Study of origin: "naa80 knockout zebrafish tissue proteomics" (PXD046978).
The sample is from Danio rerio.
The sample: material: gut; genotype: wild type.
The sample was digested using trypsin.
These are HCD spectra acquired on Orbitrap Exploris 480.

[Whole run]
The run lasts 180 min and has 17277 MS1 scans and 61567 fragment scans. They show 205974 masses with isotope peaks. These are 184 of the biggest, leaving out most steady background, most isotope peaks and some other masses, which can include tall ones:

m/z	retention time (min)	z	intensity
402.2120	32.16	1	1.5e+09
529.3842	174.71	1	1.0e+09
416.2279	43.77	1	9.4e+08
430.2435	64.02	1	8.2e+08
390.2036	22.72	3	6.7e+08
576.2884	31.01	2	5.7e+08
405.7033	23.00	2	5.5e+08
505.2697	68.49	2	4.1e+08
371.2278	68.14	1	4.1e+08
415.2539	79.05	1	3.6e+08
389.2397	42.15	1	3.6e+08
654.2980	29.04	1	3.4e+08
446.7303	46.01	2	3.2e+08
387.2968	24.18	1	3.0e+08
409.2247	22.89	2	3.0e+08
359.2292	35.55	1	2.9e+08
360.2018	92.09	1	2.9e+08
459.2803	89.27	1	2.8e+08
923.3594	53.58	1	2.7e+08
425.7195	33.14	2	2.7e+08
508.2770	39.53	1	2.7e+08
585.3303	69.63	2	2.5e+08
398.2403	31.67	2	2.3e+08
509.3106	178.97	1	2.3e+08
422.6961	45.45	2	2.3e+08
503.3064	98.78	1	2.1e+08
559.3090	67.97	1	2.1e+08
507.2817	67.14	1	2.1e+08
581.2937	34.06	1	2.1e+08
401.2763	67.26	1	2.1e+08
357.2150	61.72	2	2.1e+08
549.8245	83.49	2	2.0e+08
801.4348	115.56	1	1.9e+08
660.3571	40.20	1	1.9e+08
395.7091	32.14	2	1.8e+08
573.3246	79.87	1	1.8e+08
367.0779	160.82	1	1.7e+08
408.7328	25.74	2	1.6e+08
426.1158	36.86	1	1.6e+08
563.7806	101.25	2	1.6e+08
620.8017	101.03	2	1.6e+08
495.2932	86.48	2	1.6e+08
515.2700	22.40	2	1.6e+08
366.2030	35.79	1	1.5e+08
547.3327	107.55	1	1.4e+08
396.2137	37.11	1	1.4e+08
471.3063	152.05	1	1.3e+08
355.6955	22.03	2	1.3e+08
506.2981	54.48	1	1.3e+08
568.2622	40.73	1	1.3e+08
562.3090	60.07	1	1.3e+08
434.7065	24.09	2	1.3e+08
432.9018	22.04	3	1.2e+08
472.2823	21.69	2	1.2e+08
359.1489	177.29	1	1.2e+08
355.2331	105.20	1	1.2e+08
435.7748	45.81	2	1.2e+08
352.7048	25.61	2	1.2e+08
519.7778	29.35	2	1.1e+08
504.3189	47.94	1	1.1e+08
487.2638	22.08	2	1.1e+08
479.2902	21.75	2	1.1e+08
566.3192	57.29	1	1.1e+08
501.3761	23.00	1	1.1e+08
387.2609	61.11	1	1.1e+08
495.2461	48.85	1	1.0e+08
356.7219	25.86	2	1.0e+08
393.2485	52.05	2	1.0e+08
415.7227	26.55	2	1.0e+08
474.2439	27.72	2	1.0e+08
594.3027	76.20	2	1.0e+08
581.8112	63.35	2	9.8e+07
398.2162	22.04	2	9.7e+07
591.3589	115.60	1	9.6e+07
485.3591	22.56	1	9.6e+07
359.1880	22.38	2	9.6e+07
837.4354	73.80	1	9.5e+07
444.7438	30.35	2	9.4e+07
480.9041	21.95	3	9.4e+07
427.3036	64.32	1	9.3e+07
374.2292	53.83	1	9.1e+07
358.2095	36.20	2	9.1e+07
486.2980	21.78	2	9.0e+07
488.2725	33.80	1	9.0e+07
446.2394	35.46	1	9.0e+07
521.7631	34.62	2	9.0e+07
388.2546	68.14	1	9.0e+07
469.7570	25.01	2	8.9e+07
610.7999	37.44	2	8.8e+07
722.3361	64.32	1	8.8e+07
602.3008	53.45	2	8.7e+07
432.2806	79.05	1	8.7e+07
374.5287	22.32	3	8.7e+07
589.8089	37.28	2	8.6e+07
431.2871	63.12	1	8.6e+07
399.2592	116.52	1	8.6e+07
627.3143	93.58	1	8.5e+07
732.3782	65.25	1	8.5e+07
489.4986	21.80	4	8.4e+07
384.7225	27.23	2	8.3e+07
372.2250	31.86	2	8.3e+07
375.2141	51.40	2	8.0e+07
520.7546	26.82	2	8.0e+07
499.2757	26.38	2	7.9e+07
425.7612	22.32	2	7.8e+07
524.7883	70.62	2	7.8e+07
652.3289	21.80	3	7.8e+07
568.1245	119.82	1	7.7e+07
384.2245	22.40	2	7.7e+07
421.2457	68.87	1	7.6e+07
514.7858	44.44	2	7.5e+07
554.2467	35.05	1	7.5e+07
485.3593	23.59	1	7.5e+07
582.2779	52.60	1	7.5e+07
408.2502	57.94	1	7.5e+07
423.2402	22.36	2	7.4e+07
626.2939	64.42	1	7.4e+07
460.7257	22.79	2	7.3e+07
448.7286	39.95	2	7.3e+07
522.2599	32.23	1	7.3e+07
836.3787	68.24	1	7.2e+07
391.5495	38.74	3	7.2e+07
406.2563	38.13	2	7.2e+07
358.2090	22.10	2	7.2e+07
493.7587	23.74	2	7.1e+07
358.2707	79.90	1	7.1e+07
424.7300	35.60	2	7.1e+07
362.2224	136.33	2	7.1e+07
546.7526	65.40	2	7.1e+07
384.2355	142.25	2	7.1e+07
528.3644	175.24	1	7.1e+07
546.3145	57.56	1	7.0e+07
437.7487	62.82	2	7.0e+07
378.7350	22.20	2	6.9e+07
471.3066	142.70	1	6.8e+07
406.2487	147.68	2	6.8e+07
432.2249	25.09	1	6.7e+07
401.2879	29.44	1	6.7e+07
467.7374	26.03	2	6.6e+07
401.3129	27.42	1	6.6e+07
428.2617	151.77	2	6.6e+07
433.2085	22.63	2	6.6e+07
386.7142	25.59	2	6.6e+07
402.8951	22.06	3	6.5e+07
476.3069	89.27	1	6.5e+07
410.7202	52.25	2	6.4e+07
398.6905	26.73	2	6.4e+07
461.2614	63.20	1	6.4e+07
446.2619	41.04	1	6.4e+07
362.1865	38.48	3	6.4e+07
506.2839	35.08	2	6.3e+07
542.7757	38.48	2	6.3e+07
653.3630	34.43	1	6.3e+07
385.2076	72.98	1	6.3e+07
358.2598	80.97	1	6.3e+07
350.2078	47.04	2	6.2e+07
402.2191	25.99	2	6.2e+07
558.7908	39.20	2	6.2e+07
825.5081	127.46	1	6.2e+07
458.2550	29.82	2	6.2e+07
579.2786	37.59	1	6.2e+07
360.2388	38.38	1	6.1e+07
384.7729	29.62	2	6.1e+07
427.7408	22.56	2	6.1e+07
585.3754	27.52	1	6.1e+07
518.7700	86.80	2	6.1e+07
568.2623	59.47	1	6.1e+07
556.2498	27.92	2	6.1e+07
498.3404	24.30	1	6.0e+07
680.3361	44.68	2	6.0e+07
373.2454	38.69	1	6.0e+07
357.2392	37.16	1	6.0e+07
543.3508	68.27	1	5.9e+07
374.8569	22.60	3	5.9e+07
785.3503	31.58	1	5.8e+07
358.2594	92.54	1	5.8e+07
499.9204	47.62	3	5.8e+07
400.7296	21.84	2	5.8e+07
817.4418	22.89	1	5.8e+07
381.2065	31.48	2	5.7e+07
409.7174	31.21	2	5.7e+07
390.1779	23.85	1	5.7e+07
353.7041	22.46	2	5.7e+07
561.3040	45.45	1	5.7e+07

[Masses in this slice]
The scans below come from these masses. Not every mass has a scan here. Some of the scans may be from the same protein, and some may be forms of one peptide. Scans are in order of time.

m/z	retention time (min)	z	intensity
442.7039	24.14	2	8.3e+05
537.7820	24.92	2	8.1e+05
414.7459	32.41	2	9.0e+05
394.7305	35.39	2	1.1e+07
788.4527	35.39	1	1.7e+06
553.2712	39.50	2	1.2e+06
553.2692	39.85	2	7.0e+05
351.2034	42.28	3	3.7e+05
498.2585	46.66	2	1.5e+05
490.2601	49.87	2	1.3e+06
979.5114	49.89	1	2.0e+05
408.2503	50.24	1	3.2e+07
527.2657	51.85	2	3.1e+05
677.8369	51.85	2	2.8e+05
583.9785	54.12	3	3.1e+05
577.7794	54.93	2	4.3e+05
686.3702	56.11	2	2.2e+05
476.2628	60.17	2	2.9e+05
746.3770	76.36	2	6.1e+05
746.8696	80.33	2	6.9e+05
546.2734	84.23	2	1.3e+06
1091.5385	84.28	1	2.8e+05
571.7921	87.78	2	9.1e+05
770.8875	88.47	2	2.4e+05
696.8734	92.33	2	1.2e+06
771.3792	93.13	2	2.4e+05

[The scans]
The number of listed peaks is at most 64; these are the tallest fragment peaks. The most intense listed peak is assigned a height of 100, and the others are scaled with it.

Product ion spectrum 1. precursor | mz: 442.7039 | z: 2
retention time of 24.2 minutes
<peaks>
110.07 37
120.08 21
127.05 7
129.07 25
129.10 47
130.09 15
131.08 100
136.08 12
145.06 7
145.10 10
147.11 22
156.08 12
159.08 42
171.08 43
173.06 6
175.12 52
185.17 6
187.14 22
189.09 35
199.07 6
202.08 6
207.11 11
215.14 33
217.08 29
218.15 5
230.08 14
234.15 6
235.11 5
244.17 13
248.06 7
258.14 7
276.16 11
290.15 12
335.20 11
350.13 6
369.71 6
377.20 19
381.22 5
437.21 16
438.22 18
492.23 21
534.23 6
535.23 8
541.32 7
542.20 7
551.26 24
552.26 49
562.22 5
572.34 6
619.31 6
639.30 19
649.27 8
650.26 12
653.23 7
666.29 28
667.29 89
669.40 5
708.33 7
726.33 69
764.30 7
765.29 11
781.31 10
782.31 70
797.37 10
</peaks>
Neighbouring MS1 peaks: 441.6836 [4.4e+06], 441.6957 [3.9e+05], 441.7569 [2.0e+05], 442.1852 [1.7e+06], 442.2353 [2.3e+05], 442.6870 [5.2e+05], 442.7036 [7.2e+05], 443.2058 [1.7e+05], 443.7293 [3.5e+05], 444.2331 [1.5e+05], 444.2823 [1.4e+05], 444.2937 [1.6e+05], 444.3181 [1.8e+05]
Peak assignments:
| m/z | ion |
|---|---|
| 147.11 | y1 |
| 276.16 | y2 |
| 377.20 | y3 |
| 492.23 | y4 |
| 639.30 | y5 |
| 726.33 | y6 |
| 797.37 | y7 |
| 159.08 | b2 |
| 129.10 | y1-H2O |
| 130.09 | y1-NH3 |
| 258.14 | y2-H2O |
| 708.33 | y6-H2O |
| 131.08 | a2 |
| 350.13 | int. SFD |
| 120.08 | imm F |
Likeliest peptide: SASFDTEK (99%)

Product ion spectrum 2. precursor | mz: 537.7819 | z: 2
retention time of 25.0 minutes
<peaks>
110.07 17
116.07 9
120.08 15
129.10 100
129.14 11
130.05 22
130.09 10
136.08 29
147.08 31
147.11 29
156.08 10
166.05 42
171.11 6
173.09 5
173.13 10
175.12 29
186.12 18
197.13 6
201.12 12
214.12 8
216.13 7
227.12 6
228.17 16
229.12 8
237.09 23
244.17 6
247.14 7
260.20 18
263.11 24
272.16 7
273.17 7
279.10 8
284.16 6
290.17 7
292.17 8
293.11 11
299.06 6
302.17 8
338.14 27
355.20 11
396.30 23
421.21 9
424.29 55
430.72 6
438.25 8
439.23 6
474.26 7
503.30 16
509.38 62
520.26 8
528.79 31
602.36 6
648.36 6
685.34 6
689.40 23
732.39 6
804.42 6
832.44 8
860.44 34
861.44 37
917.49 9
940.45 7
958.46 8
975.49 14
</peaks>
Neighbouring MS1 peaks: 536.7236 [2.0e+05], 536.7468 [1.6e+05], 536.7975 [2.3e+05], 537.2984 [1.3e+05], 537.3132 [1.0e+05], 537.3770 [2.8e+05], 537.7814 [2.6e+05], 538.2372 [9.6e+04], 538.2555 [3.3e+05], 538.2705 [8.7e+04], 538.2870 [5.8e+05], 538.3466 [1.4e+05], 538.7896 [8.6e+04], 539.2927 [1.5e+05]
Peak assignments:
| m/z | ion |
|---|---|
| 175.12 | y1 |
| 503.30 | y4 |
| 602.36 | y5 |
| 689.40 | y6 |
| 804.42 | y7 |
| 861.44 | y8 |
| 975.49 | y9 |
| 214.12 | b2 |
| 958.46 | y9-NH3 |
| 186.12 | a2 |
Likeliest peptide: VNGDSVQTVR (99%)

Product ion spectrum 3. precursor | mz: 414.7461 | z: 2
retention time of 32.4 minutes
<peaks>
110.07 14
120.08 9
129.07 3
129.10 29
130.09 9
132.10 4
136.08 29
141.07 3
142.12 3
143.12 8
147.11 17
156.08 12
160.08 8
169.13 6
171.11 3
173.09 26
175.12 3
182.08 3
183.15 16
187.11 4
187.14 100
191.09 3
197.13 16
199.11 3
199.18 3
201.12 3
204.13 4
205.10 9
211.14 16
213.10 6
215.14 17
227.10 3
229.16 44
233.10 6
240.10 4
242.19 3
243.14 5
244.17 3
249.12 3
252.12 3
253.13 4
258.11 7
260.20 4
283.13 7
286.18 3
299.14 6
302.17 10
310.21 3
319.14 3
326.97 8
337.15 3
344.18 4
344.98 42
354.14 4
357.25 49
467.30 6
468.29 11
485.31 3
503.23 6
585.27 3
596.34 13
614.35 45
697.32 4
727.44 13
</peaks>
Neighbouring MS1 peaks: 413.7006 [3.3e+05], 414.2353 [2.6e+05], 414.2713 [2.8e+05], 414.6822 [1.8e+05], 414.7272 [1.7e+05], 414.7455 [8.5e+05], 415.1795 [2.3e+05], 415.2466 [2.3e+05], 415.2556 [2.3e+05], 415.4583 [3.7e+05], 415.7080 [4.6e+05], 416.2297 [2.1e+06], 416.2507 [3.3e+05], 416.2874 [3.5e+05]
Peak assignments:
| m/z | ion |
|---|---|
| 147.11 | y1 |
| 260.20 | y2 |
| 357.25 | y3 |
| 485.31 | y4 |
| 614.35 | y5 |
| 727.44 | y6 |
| 215.14 | b2 |
| 344.18 | b3 |
| 129.10 | y1-H2O |
| 130.09 | y1-NH3 |
| 242.19 | y2-H2O |
| 467.30 | y4-H2O |
| 468.29 | y4-NH3 |
| 596.34 | y5-H2O |
| 197.13 | b2-H2O |
| 187.14 | a2 |
| 183.15 | int. PL-CO |
| 211.14 | int. PL |
| 240.10 | int. EQ-H2O |
| 243.14 | int. LE |
| 258.11 | int. EQ |
Likeliest peptide: TLEQPLK (99%)

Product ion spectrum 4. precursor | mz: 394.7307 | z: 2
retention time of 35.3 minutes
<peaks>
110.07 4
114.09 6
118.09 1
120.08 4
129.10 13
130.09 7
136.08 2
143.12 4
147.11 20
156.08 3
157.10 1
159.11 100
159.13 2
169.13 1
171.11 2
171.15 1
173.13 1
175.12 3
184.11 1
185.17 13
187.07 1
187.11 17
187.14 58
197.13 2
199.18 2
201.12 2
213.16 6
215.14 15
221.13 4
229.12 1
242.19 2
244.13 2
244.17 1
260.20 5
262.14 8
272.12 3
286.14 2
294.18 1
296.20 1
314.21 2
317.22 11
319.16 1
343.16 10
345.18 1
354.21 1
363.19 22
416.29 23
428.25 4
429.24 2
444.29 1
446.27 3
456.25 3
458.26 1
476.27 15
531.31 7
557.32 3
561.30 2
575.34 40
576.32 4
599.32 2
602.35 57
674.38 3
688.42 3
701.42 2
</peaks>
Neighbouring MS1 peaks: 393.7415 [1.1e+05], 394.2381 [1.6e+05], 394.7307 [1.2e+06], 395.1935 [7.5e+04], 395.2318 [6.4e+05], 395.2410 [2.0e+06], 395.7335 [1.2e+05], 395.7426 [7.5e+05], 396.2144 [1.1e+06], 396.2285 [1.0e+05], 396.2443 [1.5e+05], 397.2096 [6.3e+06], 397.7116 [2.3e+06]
Peak assignments:
| m/z | ion |
|---|---|
| 147.11 | y1 |
| 260.20 | y2 |
| 317.22 | y3 |
| 416.29 | y4 |
| 531.31 | y5 |
| 602.35 | y6 |
| 701.42 | y7 |
| 187.11 | b2 |
| 129.10 | y1-H2O |
| 130.09 | y1-NH3 |
| 242.19 | y2-H2O |
| 159.11 | a2 |
| 143.12 | int. VA-CO |
| 157.10 | int. VG |
| 171.11 | int. VA |
| 187.07 | int. AD |
| 272.12 | int. DVG |
| 286.14 | int. VAD |
| 343.16 | int. ADVG |
Likeliest peptide: SVADVGLK (99%)

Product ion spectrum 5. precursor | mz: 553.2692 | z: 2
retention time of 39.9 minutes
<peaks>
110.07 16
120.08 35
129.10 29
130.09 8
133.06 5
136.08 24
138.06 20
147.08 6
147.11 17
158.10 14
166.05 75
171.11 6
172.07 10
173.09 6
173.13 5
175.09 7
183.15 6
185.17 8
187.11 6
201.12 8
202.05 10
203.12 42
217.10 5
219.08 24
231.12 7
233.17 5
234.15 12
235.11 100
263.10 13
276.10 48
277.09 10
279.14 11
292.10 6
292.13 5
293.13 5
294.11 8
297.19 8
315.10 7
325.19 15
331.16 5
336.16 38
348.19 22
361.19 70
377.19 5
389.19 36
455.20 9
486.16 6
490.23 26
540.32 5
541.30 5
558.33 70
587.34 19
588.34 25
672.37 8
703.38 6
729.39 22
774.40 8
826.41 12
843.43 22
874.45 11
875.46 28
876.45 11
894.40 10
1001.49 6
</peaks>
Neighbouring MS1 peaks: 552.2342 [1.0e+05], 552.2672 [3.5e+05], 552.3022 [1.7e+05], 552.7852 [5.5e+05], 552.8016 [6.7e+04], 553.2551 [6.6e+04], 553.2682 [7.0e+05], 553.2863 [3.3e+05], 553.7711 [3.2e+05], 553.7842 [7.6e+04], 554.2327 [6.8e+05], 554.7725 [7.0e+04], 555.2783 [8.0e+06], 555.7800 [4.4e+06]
Peak assignments:
| m/z | ion |
|---|---|
| 147.11 | y1 |
| 234.15 | y2 |
| 348.19 | y3 |
| 558.33 | y5 |
| 672.37 | y6 |
| 729.39 | y7 |
| 843.43 | y8 |
| 263.10 | b2 |
| 129.10 | y1-H2O |
| 130.09 | y1-NH3 |
| 331.16 | y3-NH3 |
| 540.32 | y5-H2O |
| 541.30 | y5-NH3 |
| 826.41 | y8-NH3 |
| 235.11 | a2 |
| 325.19 | int. NPI |
| 120.08 | imm F |
Likeliest peptide: DFNGNPINSK (99%)

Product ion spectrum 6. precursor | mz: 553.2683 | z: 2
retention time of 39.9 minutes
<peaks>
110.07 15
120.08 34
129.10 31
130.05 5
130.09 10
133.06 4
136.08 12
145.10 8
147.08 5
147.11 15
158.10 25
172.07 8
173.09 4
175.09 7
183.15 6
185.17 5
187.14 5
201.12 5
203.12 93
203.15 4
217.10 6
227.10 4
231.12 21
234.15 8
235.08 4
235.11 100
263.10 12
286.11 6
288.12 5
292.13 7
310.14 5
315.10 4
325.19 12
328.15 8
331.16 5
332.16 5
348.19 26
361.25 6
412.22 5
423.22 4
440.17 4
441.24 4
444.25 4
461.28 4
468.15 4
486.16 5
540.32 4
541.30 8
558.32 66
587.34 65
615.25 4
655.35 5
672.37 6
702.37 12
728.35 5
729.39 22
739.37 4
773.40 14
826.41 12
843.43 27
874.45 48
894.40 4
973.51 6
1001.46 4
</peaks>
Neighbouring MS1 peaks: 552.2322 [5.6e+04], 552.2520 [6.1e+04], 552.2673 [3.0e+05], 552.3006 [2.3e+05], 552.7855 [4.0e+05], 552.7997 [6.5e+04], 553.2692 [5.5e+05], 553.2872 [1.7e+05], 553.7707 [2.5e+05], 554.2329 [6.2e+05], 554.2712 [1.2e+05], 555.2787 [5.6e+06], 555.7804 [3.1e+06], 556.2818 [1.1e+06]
Same precursor as scan 5 and at about the same time. The peaks in common include scan 5's b2, y1, y2, y3, y5, y6, y7 and y8.
Peak assignments:
| m/z | ion |
|---|---|
| 147.11 | y1 |
| 234.15 | y2 |
| 348.19 | y3 |
| 461.28 | y4 |
| 558.32 | y5 |
| 672.37 | y6 |
| 729.39 | y7 |
| 843.43 | y8 |
| 263.10 | b2 |
| 129.10 | y1-H2O |
| 130.09 | y1-NH3 |
| 331.16 | y3-NH3 |
| 444.25 | y4-NH3 |
| 540.32 | y5-H2O |
| 541.30 | y5-NH3 |
| 655.35 | y6-NH3 |
| 826.41 | y8-NH3 |
| 235.11 | a2 |
| 172.07 | int. NG |
| 286.11 | int. NGN |
| 325.19 | int. NPI |
| 412.22 | int. PINS |
| 120.08 | imm F |
Likeliest peptide: DFNGNPINSK (99%)

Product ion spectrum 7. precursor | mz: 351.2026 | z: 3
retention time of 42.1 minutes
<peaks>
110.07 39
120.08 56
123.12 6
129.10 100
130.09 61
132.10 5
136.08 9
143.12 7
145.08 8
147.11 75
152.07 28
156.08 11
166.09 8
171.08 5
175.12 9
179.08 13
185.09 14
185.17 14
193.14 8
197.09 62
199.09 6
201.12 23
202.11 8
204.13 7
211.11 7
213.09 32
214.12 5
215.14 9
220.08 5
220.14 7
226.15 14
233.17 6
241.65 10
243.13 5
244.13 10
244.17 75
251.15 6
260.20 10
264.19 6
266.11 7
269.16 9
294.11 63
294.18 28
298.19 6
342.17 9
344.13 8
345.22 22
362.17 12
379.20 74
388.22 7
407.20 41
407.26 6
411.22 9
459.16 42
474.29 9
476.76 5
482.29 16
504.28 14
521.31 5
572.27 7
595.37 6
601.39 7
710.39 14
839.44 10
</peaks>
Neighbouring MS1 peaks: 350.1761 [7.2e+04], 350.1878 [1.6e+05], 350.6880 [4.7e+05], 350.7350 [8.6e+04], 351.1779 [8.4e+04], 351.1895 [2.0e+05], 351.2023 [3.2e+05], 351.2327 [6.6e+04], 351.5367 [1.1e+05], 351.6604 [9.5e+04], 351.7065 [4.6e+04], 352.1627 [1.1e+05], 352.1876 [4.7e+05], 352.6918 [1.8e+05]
Peak assignments:
| m/z | ion |
|---|---|
| 175.12 | y1 |
| 345.22 | y3 |
| 482.29 | y4 |
| 241.65 | y4²⁺ |
| 595.37 | y5 |
| 298.19 | y5²⁺ |
| 710.39 | y6 |
| 839.44 | y7 |
| 476.76 | y8²⁺ |
| 411.22 | y7-H2O²⁺ |
| 185.17 | a2 |
| 110.07 | imm H |
Likeliest peptide: VLEDLHGIR (90%)

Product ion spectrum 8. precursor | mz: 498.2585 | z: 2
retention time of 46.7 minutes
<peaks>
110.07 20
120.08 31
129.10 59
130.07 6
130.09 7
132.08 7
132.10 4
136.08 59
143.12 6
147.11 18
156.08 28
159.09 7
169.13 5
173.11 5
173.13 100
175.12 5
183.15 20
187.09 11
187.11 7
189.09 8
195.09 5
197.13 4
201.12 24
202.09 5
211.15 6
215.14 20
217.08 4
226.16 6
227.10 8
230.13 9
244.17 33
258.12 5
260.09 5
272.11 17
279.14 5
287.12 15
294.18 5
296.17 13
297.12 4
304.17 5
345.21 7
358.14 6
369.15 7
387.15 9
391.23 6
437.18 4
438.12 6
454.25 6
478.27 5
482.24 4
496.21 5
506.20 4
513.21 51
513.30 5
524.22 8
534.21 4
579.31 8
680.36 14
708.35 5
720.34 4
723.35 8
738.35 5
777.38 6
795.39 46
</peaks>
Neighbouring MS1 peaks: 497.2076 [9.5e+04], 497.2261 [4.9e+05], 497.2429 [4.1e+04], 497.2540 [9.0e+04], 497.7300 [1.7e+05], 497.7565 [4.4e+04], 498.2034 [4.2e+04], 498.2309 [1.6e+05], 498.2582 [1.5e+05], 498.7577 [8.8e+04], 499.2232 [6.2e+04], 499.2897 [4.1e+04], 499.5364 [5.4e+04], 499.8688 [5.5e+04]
Peak assignments:
| m/z | ion |
|---|---|
| 147.11 | y1 |
| 244.17 | y2 |
| 391.23 | y3 |
| 478.27 | y4 |
| 579.31 | y5 |
| 680.36 | y6 |
| 795.39 | y7 |
| 201.12 | b2 |
| 129.10 | y1-H2O |
| 130.09 | y1-NH3 |
| 226.16 | y2-H2O |
| 777.38 | y7-H2O |
| 173.13 | a2 |
| 120.08 | imm F |
Likeliest peptide: SLDTTSFPK (99%)

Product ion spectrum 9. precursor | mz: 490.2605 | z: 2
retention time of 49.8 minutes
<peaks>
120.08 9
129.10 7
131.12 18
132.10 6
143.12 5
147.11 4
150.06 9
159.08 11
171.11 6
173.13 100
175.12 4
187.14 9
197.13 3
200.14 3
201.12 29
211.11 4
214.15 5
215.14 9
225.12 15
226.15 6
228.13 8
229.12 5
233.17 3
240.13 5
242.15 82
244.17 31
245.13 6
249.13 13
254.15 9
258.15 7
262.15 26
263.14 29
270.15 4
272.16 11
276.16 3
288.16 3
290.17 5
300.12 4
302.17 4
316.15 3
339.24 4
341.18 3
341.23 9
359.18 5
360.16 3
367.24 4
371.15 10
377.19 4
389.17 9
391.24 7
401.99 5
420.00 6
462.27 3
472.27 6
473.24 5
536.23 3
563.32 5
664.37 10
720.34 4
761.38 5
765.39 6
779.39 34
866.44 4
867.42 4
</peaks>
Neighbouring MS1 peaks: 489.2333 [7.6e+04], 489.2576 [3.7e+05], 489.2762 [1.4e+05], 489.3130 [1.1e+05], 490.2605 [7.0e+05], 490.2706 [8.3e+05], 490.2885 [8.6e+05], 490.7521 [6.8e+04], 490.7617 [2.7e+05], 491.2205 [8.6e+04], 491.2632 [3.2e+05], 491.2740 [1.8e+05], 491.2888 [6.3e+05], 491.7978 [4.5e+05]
Peak assignments:
| m/z | ion |
|---|---|
| 147.11 | y1 |
| 244.17 | y2 |
| 391.24 | y3 |
| 462.27 | y4 |
| 563.32 | y5 |
| 664.37 | y6 |
| 779.39 | y7 |
| 201.12 | b2 |
| 316.15 | b3 |
| 129.10 | y1-H2O |
| 226.15 | y2-H2O |
| 761.38 | y7-H2O |
| 173.13 | a2 |
| 288.16 | a3 |
| 389.17 | int. DTTA |
| 120.08 | imm F |
Likeliest peptide: SLDTTAFPK (99%)

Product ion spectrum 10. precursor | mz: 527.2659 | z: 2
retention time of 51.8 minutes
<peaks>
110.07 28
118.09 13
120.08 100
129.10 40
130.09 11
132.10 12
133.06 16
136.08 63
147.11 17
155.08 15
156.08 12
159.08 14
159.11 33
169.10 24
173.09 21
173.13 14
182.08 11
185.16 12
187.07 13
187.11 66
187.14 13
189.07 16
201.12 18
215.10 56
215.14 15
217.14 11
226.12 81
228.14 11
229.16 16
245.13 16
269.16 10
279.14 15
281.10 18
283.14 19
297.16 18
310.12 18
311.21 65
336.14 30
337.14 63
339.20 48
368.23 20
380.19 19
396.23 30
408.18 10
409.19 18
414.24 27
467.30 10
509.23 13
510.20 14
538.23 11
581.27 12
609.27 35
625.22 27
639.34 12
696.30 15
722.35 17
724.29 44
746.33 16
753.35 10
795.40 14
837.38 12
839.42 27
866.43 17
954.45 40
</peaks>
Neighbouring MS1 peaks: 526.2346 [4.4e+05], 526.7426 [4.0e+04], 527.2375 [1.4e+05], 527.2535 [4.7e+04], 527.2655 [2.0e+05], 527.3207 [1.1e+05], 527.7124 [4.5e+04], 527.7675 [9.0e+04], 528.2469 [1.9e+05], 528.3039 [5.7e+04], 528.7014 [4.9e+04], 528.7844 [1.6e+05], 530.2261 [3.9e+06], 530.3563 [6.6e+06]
Peak assignments:
| m/z | ion |
|---|---|
| 118.09 | y1 |
| 467.30 | y4 |
| 639.34 | y6 |
| 839.42 | y8 |
| 954.45 | y9 |
| 215.10 | b2 |
| 724.29 | b7 |
| 187.11 | a2 |
| 696.30 | a7 |
| 110.07 | imm H |
Likeliest peptide: VDAEGDHVLV (99%)

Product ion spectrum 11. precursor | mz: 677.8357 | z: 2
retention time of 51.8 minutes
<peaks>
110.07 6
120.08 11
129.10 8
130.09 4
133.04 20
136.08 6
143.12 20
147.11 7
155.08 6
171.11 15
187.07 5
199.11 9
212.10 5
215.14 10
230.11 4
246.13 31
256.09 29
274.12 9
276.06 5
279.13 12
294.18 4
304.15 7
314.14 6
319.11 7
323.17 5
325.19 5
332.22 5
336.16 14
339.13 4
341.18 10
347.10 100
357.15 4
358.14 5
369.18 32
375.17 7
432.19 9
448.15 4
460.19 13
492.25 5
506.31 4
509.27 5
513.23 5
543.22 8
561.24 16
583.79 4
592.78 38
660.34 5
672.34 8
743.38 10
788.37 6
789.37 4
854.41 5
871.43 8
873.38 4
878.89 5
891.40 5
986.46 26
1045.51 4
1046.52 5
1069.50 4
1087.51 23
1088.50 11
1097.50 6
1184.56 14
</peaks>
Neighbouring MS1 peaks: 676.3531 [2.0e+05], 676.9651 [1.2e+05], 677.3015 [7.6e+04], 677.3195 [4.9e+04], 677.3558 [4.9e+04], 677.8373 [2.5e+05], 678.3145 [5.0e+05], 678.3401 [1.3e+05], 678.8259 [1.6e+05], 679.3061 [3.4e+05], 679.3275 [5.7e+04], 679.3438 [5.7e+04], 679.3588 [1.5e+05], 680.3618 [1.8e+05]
Peak assignments:
| m/z | ion |
|---|---|
| 147.11 | y1 |
| 294.18 | y2 |
| 509.27 | y4 |
| 672.34 | y5 |
| 743.38 | y6 |
| 871.43 | y7 |
| 986.46 | y8 |
| 1087.51 | y9 |
| 1184.56 | y10 |
| 592.78 | y10²⁺ |
| 171.11 | b2 |
| 129.10 | y1-H2O |
| 130.09 | y1-NH3 |
| 492.25 | y4-NH3 |
| 854.41 | y7-NH3 |
| 1069.50 | y9-H2O |
| 583.79 | y10-H2O²⁺ |
| 143.12 | a2 |
| 314.14 | int. PTD |
| 513.23 | int. PTDQA |
| 120.08 | imm F |
| 136.08 | imm Y |
Likeliest peptide: AVPTDQAYNTFK (99%)

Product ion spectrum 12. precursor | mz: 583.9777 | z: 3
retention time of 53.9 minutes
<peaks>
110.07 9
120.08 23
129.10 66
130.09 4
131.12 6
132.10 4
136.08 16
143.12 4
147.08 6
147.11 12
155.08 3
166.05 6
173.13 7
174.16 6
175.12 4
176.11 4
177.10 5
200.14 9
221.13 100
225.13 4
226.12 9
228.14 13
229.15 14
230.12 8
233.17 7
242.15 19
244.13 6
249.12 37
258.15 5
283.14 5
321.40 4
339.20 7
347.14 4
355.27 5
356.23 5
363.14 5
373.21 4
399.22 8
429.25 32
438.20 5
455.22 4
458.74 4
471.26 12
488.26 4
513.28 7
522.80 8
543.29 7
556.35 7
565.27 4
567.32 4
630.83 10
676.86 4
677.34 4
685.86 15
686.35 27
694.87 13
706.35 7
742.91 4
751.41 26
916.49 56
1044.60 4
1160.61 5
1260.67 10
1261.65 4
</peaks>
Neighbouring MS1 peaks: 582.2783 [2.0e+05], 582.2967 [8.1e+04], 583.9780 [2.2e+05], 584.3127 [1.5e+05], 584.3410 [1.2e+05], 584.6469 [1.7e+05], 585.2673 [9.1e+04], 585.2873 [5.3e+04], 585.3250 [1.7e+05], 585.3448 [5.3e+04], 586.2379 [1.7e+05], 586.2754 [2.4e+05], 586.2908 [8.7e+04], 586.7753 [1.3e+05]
Peak assignments:
| m/z | ion |
|---|---|
| 147.11 | y1 |
| 429.25 | y4 |
| 543.29 | y5 |
| 916.49 | y8 |
| 458.74 | y8²⁺ |
| 1044.60 | y9 |
| 1260.67 | y11 |
| 630.83 | y11²⁺ |
| 694.87 | y12²⁺ |
| 751.41 | y13²⁺ |
| 249.12 | b2 |
| 706.35 | b6 |
| 522.80 | b9²⁺ |
| 129.10 | y1-H2O |
| 130.09 | y1-NH3 |
| 258.15 | y2-NH3 |
| 685.86 | y12-H2O²⁺ |
| 686.35 | y12-NH3²⁺ |
| 742.91 | y13-NH3²⁺ |
| 221.13 | a2 |
| 155.08 | int. PG |
| 230.12 | int. QT |
| 242.15 | int. IQ |
| 244.13 | int. DK |
| 283.14 | int. PGQ |
| 120.08 | imm F |
| 136.08 | imm Y |
Likeliest peptide: TFIQTDKPLYNPGQK (99%)

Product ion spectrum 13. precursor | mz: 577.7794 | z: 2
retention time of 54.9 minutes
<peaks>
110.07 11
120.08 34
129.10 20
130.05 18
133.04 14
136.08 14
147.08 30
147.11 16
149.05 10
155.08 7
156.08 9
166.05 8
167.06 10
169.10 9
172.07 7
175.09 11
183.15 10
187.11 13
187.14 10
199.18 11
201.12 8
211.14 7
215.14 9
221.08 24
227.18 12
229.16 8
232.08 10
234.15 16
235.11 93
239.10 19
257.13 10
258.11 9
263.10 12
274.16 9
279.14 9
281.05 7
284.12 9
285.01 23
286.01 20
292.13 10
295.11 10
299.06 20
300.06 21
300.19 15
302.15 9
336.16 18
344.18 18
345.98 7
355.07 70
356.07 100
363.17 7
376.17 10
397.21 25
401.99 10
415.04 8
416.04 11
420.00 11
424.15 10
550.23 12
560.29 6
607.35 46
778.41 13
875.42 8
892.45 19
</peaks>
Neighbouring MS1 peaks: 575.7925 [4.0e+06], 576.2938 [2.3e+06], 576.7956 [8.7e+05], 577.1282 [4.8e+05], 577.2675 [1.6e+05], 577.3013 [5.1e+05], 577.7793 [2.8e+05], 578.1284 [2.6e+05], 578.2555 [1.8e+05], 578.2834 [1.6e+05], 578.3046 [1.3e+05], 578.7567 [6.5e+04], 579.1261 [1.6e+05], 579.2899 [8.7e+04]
Peak assignments:
| m/z | ion |
|---|---|
| 147.11 | y1 |
| 234.15 | y2 |
| 397.21 | y3 |
| 607.35 | y5 |
| 778.41 | y7 |
| 892.45 | y8 |
| 263.10 | b2 |
| 129.10 | y1-H2O |
| 875.42 | y8-NH3 |
| 235.11 | a2 |
| 120.08 | imm F |
| 136.08 | imm Y |
Likeliest peptide: DFNGNPIYSK (99%)

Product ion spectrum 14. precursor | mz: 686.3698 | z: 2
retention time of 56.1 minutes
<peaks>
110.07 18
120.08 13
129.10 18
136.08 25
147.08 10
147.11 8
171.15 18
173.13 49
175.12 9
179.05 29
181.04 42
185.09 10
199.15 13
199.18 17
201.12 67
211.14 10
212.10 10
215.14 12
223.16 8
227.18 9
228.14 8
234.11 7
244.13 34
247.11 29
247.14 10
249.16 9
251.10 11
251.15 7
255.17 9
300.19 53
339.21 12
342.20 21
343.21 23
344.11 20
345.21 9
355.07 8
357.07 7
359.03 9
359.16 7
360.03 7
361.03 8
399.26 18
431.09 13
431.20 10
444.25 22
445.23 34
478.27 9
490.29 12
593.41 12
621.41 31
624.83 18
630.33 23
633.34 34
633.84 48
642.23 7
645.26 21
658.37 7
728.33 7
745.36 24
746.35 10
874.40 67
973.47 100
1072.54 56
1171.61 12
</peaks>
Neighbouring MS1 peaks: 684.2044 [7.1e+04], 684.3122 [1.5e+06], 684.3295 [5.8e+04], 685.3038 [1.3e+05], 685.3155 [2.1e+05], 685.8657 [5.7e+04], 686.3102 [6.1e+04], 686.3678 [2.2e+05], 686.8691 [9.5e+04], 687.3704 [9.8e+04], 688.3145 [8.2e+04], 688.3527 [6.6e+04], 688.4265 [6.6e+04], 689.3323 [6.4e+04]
Peak assignments:
| m/z | ion |
|---|---|
| 175.12 | y1 |
| 630.33 | y5 |
| 745.36 | y6 |
| 874.40 | y7 |
| 973.47 | y8 |
| 1072.54 | y9 |
| 1171.61 | y10 |
| 201.12 | b2 |
| 300.19 | b3 |
| 399.26 | b4 |
| 728.33 | y6-NH3 |
| 173.13 | a2 |
| 171.15 | int. VV-CO |
| 199.15 | int. VV |
| 228.14 | int. NI |
Likeliest peptide: SLVVVEDNNNIR (99%)

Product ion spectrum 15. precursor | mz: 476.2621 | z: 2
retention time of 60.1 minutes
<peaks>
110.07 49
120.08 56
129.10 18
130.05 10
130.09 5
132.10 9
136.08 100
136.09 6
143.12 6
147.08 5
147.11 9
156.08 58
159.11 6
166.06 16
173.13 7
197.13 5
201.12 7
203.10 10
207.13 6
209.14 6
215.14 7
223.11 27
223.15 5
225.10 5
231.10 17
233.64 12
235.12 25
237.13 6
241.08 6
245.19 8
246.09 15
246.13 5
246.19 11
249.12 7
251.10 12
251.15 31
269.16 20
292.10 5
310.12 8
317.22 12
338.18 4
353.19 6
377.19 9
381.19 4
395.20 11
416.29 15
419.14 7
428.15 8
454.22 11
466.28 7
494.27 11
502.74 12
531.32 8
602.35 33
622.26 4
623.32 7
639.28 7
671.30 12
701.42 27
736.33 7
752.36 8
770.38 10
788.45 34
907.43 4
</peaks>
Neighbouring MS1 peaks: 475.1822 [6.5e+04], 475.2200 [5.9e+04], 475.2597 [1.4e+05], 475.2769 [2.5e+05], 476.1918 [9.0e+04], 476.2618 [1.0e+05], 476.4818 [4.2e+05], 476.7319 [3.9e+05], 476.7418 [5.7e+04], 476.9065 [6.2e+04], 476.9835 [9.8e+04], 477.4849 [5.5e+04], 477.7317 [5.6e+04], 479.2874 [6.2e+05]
Compared with scan 4, the neutral mass is about 163.06 Da heavier. Recurring here: scan 4's y1, y3, y4, y5, y6 and y7.
Peak assignments:
| m/z | ion |
|---|---|
| 147.11 | y1 |
| 317.22 | y3 |
| 416.29 | y4 |
| 531.32 | y5 |
| 602.35 | y6 |
| 701.42 | y7 |
| 788.45 | y8 |
| 251.10 | b2 |
| 129.10 | y1-H2O |
| 130.09 | y1-NH3 |
| 223.11 | a2 |
| 136.08 | imm Y |
Likeliest peptide: YSVADVGLK (99%)

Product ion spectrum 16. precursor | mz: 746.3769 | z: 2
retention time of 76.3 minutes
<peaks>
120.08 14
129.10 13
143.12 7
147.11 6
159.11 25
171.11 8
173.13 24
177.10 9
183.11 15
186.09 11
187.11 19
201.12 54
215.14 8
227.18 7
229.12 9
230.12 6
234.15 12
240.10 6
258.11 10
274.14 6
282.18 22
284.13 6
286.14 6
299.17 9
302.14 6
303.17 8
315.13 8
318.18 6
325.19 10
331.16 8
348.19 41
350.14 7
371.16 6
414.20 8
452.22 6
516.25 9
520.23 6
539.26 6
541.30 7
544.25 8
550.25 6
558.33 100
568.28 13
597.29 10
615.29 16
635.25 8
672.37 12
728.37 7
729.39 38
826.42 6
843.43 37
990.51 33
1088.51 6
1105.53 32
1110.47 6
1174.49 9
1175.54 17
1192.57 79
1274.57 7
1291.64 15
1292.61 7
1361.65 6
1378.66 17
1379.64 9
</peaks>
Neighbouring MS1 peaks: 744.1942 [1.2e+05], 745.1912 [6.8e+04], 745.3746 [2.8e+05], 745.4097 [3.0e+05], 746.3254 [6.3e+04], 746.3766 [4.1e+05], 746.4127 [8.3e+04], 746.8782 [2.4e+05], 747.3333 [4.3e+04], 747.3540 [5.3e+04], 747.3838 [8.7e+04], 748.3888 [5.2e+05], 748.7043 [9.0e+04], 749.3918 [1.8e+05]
Relative to scan 5, this peptide measures about 386.22 Da heavier. Recurring here: scan 5's y1, y2, y3, y5, y6, y7 and y8.
Peak assignments:
| m/z | ion |
|---|---|
| 147.11 | y1 |
| 234.15 | y2 |
| 348.19 | y3 |
| 558.33 | y5 |
| 672.37 | y6 |
| 729.39 | y7 |
| 843.43 | y8 |
| 990.51 | y9 |
| 1105.53 | y10 |
| 1192.57 | y11 |
| 1291.64 | y12 |
| 1378.66 | y13 |
| 201.12 | b2 |
| 129.10 | y1-H2O |
| 331.16 | y3-NH3 |
| 541.30 | y5-NH3 |
| 1088.51 | y10-NH3 |
| 1175.54 | y11-NH3 |
| 1361.65 | y13-NH3 |
| 183.11 | b2-H2O |
| 282.18 | b3-H2O |
| 173.13 | a2 |
| 159.11 | int. SV-CO |
| 187.11 | int. SV |
| 274.14 | int. SVS |
| 284.13 | int. VSD-H2O |
| 302.14 | int. VSD |
| 325.19 | int. NPI |
| 350.14 | int. SDF |
| 120.08 | imm F |
Likeliest peptide: ISVSDFNGNPINSK (99%)

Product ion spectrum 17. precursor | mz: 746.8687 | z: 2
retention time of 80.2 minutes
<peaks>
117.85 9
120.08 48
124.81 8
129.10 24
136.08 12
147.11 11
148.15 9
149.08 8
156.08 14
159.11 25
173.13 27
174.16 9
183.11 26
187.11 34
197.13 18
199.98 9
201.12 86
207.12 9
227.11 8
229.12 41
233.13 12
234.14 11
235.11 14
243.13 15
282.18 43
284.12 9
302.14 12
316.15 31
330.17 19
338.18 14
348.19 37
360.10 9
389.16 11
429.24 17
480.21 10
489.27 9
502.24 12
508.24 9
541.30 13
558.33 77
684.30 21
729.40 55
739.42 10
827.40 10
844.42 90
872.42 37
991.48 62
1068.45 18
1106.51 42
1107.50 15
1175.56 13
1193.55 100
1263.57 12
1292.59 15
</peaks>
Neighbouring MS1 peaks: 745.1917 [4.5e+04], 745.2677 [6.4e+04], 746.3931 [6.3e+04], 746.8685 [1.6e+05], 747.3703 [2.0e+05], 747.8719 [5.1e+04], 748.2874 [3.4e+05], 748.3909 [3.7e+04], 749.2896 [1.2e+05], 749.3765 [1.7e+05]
Compared with scan 16, this peptide measures about 0.98 Da heavier. The peaks in common include that scan's b2, y1, y2, y3, y5 and y7. Shifted by that mass: that scan's y8 to 844.42, y9 to 991.48, y10 to 1106.51, y11 to 1193.55.
Peak assignments:
| m/z | ion |
|---|---|
| 147.11 | y1 |
| 234.14 | y2 |
| 348.19 | y3 |
| 558.33 | y5 |
| 729.40 | y7 |
| 844.42 | y8 |
| 991.48 | y9 |
| 1106.51 | y10 |
| 1193.55 | y11 |
| 1292.59 | y12 |
| 201.12 | b2 |
| 502.24 | b5 |
| 129.10 | y1-H2O |
| 330.17 | y3-H2O |
| 541.30 | y5-NH3 |
| 827.40 | y8-NH3 |
| 183.11 | b2-H2O |
| 282.18 | b3-H2O |
| 173.13 | a2 |
| 159.11 | int. SV-CO |
| 187.11 | int. SV |
| 120.08 | imm F |
Likeliest peptide: ISVSDFN[+0.9840]GNPINSK (98%)

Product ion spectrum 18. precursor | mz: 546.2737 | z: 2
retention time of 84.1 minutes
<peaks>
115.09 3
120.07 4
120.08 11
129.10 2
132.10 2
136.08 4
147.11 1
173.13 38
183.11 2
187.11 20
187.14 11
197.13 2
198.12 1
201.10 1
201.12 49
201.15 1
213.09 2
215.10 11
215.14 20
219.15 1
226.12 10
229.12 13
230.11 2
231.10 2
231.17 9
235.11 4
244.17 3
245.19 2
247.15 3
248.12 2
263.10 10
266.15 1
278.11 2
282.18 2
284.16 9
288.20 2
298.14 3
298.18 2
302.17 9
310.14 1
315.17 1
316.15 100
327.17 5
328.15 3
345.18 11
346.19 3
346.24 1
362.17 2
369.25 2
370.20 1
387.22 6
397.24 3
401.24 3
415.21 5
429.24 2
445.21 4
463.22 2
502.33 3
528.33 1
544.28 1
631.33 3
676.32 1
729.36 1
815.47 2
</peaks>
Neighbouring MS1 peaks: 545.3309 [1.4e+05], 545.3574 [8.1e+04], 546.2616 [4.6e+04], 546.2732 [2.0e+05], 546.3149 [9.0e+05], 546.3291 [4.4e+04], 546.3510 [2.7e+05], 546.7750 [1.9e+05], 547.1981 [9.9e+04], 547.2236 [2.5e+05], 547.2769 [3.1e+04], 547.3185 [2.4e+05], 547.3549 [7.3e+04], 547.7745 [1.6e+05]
Peak assignments:
| m/z | ion |
|---|---|
| 120.07 | y1 |
| 248.12 | y2 |
| 345.18 | y3 |
| 263.10 | b2 |
| 362.17 | b3 |
| 463.22 | b4 |
| 230.11 | y2-H2O |
| 231.10 | y2-NH3 |
| 327.17 | y3-H2O |
| 328.15 | y3-NH3 |
| 445.21 | b4-H2O |
| 544.28 | b5-H2O |
| 729.36 | b7-H2O |
| 235.11 | a2 |
| 120.08 | imm F |
Likeliest peptide: FDVTVNAPQT (90%)

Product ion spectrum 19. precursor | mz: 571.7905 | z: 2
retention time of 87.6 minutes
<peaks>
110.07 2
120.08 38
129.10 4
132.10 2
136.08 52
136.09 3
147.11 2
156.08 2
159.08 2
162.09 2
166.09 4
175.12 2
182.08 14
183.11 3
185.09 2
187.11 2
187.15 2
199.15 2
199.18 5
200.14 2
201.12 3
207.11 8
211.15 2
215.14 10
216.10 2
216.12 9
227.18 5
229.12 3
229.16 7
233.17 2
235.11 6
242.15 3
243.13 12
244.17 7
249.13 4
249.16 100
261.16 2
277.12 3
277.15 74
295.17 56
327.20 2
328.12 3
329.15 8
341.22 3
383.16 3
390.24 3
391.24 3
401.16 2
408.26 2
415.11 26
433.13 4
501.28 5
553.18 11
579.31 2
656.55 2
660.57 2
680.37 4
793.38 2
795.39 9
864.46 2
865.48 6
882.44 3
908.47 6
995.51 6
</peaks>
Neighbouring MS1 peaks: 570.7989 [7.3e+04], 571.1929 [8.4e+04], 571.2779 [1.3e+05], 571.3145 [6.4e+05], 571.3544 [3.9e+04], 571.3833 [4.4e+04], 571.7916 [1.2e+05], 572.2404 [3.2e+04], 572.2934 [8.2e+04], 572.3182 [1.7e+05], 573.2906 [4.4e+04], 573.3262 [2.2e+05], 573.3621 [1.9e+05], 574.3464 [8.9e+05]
Compared with scan 8, this peptide measures about 147.06 Da heavier. Recurring here: that scan's y1, y2, y3, y5, y6 and y7.
Peak assignments:
| m/z | ion |
|---|---|
| 147.11 | y1 |
| 244.17 | y2 |
| 391.24 | y3 |
| 579.31 | y5 |
| 680.37 | y6 |
| 795.39 | y7 |
| 908.47 | y8 |
| 995.51 | y9 |
| 235.11 | b2 |
| 129.10 | y1-H2O |
| 207.11 | a2 |
| 120.08 | imm F |
Likeliest peptide: FSLDTTSFPK (99%)

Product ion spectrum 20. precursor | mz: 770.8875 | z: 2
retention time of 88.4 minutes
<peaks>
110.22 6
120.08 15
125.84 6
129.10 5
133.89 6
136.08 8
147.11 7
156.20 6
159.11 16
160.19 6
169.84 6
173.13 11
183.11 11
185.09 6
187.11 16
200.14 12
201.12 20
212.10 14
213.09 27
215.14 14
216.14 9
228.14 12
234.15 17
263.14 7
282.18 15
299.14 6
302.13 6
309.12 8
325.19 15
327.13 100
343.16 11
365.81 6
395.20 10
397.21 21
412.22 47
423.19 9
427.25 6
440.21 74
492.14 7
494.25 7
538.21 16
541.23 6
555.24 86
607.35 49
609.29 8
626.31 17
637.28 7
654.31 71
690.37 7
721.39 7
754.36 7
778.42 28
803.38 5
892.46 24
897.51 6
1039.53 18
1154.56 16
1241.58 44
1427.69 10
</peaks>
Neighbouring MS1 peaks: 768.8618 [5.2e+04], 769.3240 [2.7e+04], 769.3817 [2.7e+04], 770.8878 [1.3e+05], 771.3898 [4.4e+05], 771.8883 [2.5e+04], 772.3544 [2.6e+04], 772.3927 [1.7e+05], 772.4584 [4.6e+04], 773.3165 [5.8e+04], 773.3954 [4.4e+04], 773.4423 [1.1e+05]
Against scan 13, this peptide measures about 386.22 Da heavier. Shared peaks include that scan's y1, y2, y3, y5, y7 and y8.
Peak assignments:
| m/z | ion |
|---|---|
| 147.11 | y1 |
| 234.15 | y2 |
| 397.21 | y3 |
| 607.35 | y5 |
| 721.39 | y6 |
| 778.42 | y7 |
| 892.46 | y8 |
| 1039.53 | y9 |
| 1154.56 | y10 |
| 1241.58 | y11 |
| 1427.69 | y13 |
| 201.12 | b2 |
| 129.10 | y1-H2O |
| 216.14 | y2-H2O |
| 183.11 | b2-H2O |
| 282.18 | b3-H2O |
| 173.13 | a2 |
| 302.13 | int. VSD |
| 325.19 | int. NPI |
| 120.08 | imm F |
| 136.08 | imm Y |
Likeliest peptide: ISVSDFNGNPIYSK (99%)

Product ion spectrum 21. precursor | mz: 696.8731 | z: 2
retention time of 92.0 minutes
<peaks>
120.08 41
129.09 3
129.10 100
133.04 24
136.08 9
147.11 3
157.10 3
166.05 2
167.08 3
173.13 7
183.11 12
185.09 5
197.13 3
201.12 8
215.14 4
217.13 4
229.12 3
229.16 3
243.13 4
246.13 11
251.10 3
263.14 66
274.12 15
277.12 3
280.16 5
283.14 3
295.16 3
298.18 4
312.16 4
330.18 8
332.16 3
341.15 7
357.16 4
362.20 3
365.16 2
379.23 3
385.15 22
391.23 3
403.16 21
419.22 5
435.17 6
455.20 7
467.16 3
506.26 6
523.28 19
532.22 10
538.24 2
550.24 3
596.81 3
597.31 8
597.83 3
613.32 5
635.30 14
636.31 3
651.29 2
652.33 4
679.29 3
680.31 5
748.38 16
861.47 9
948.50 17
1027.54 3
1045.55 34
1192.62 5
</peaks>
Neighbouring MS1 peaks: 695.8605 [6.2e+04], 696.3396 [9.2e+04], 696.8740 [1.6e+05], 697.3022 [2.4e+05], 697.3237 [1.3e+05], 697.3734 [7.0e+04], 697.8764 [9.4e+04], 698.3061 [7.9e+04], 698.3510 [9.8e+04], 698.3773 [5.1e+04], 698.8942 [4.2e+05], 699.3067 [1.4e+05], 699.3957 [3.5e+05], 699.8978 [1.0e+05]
Peak assignments:
| m/z | ion |
|---|---|
| 147.11 | y1 |
| 362.20 | y4 |
| 419.22 | y5 |
| 506.26 | y6 |
| 635.30 | y7 |
| 748.38 | y8 |
| 861.47 | y9 |
| 948.50 | y10 |
| 1045.55 | y11 |
| 523.28 | y11²⁺ |
| 1192.62 | y12 |
| 596.81 | y12²⁺ |
| 201.12 | b2 |
| 129.10 | y1-H2O |
| 1027.54 | y11-H2O |
| 183.11 | b2-H2O |
| 330.18 | b3-H2O |
| 173.13 | a2 |
| 280.16 | int. PSL-H2O |
| 298.18 | int. PSL |
| 332.16 | int. FPS |
| 120.08 | imm F |
Likeliest peptide: VTFPSLIESGSGAK (99%)

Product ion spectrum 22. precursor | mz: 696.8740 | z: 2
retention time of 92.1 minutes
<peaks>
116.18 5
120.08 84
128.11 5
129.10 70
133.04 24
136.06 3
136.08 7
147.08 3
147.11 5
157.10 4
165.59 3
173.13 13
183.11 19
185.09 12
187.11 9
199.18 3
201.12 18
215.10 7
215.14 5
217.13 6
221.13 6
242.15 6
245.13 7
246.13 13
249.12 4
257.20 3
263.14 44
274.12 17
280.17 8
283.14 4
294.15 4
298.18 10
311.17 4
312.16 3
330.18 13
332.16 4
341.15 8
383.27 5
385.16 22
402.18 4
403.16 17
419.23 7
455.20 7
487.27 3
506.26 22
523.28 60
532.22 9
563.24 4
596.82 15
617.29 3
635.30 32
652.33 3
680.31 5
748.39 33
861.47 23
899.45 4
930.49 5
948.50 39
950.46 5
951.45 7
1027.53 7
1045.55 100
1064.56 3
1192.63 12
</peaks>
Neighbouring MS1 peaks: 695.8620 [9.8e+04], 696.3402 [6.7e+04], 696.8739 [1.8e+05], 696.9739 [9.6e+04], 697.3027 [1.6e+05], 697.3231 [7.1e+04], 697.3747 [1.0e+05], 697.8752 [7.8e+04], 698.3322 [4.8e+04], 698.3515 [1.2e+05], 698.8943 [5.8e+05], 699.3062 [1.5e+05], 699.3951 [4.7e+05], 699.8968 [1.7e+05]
Same precursor as scan 21 and at about the same time. Shared peaks include scan 21's y7, y8, y9, y10, y11, y11²⁺, y12 and y12²⁺.
Peak assignments:
| m/z | ion |
|---|---|
| 147.11 | y1 |
| 419.23 | y5 |
| 506.26 | y6 |
| 635.30 | y7 |
| 748.39 | y8 |
| 861.47 | y9 |
| 948.50 | y10 |
| 1045.55 | y11 |
| 523.28 | y11²⁺ |
| 1192.63 | y12 |
| 596.82 | y12²⁺ |
| 201.12 | b2 |
| 129.10 | y1-H2O |
| 617.29 | y7-H2O |
| 930.49 | y10-H2O |
| 183.11 | b2-H2O |
| 330.18 | b3-H2O |
| 173.13 | a2 |
| 157.10 | int. PS-CO |
| 185.09 | int. PS |
| 217.13 | int. FP-CO |
| 221.13 | int. TF-CO |
| 245.13 | int. FP |
| 249.12 | int. TF |
| 280.17 | int. PSL-H2O |
| 298.18 | int. PSL |
| 332.16 | int. FPS |
| 120.08 | imm F |
Likeliest peptide: VTFPSLIESGSGAK (99%)

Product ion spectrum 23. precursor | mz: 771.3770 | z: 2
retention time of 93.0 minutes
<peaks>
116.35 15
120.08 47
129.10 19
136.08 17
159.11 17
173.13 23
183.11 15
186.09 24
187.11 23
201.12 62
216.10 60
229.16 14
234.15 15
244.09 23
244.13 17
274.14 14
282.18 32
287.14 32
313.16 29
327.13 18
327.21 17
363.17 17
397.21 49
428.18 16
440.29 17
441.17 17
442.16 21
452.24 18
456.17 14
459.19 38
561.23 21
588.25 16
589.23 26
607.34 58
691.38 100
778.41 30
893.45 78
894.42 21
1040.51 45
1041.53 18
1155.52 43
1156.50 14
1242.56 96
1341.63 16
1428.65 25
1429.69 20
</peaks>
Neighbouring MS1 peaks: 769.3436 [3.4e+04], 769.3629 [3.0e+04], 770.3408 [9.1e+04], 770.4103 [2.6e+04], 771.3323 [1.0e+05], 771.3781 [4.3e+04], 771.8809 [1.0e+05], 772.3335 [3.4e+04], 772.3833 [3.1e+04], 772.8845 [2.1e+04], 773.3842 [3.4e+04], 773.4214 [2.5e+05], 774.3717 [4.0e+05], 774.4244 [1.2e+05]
Against scan 20, this peptide measures about 0.98 Da heavier. Shared peaks include that scan's b2, y2, y3, y5 and y7. Moved by the same mass: scan 20's y8 to 893.45, y9 to 1040.51, y10 to 1155.52, y11 to 1242.56, y13 to 1428.65.
Peak assignments:
| m/z | ion |
|---|---|
| 234.15 | y2 |
| 397.21 | y3 |
| 607.34 | y5 |
| 778.41 | y7 |
| 893.45 | y8 |
| 1040.51 | y9 |
| 1155.52 | y10 |
| 1242.56 | y11 |
| 1341.63 | y12 |
| 1428.65 | y13 |
| 201.12 | b2 |
| 129.10 | y1-H2O |
| 183.11 | b2-H2O |
| 282.18 | b3-H2O |
| 173.13 | a2 |
| 159.11 | int. SV-CO |
| 187.11 | int. SV |
| 120.08 | imm F |
| 136.08 | imm Y |
Likeliest peptide: ISVSDFN[+0.9840]GNPIYSK (98%)

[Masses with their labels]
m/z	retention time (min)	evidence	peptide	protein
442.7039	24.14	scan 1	SASFDTEK	a2m3f
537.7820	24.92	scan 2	VNGDSVQTVR	a2m3f
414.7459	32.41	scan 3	TLEQPLK	a variant or close relative of a2m3f
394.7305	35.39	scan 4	SVADVGLK	a2m3f
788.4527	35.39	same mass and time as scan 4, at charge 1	SVADVGLK	a2m3f
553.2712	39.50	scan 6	DFNGNPINSK	a variant or close relative of a2m3f
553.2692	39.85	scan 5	DFNGNPINSK	a variant or close relative of a2m3f
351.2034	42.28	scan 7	VLEDLHGIR	a variant or close relative of a2m3f
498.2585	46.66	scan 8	SLDTTSFPK	a2m3f
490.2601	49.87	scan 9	SLDTTAFPK	a variant or close relative of a2m3f
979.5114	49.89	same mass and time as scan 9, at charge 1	SLDTTAFPK	a variant or close relative of a2m3f
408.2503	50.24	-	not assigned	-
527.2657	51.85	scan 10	VDAEGDHVLV	a variant or close relative of a2m3f
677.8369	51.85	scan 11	AVPTDQAYNTFK	a2m3f
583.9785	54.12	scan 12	TFIQTDKPLYNPGQK	a variant or close relative of a2m3f
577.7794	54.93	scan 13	DFNGNPIYSK	a2m3f
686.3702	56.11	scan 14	SLVVVEDNNNIR	a variant or close relative of a2m3f
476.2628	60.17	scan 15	YSVADVGLK	a2m3f
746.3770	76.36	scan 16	ISVSDFNGNPINSK	a variant or close relative of a2m3f
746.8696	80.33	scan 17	ISVSDFN[+0.9840]GNPINSK	a variant or close relative of a2m3f
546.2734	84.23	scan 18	FDVTVNAPQT	a2m3f
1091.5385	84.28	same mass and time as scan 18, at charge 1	FDVTVNAPQT	a2m3f
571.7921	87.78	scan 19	FSLDTTSFPK	a2m3f
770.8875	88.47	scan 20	ISVSDFNGNPIYSK	a2m3f
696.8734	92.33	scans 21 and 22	VTFPSLIESGSGAK	a2m3f
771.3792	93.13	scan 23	ISVSDFN[+0.9840]GNPIYSK	a2m3f

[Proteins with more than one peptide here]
- Scans 1, 2, 3, 4, 5, 6, 7, 8, 9, 10, 11, 12, 13, 14, 15, 16, 17, 18, 19, 20, 21, 22 and 23: 19 peptides of Alpha-2-macroglobulin-like protein 1 (a2m3f, A0AB32TGY7) or of its close relatives.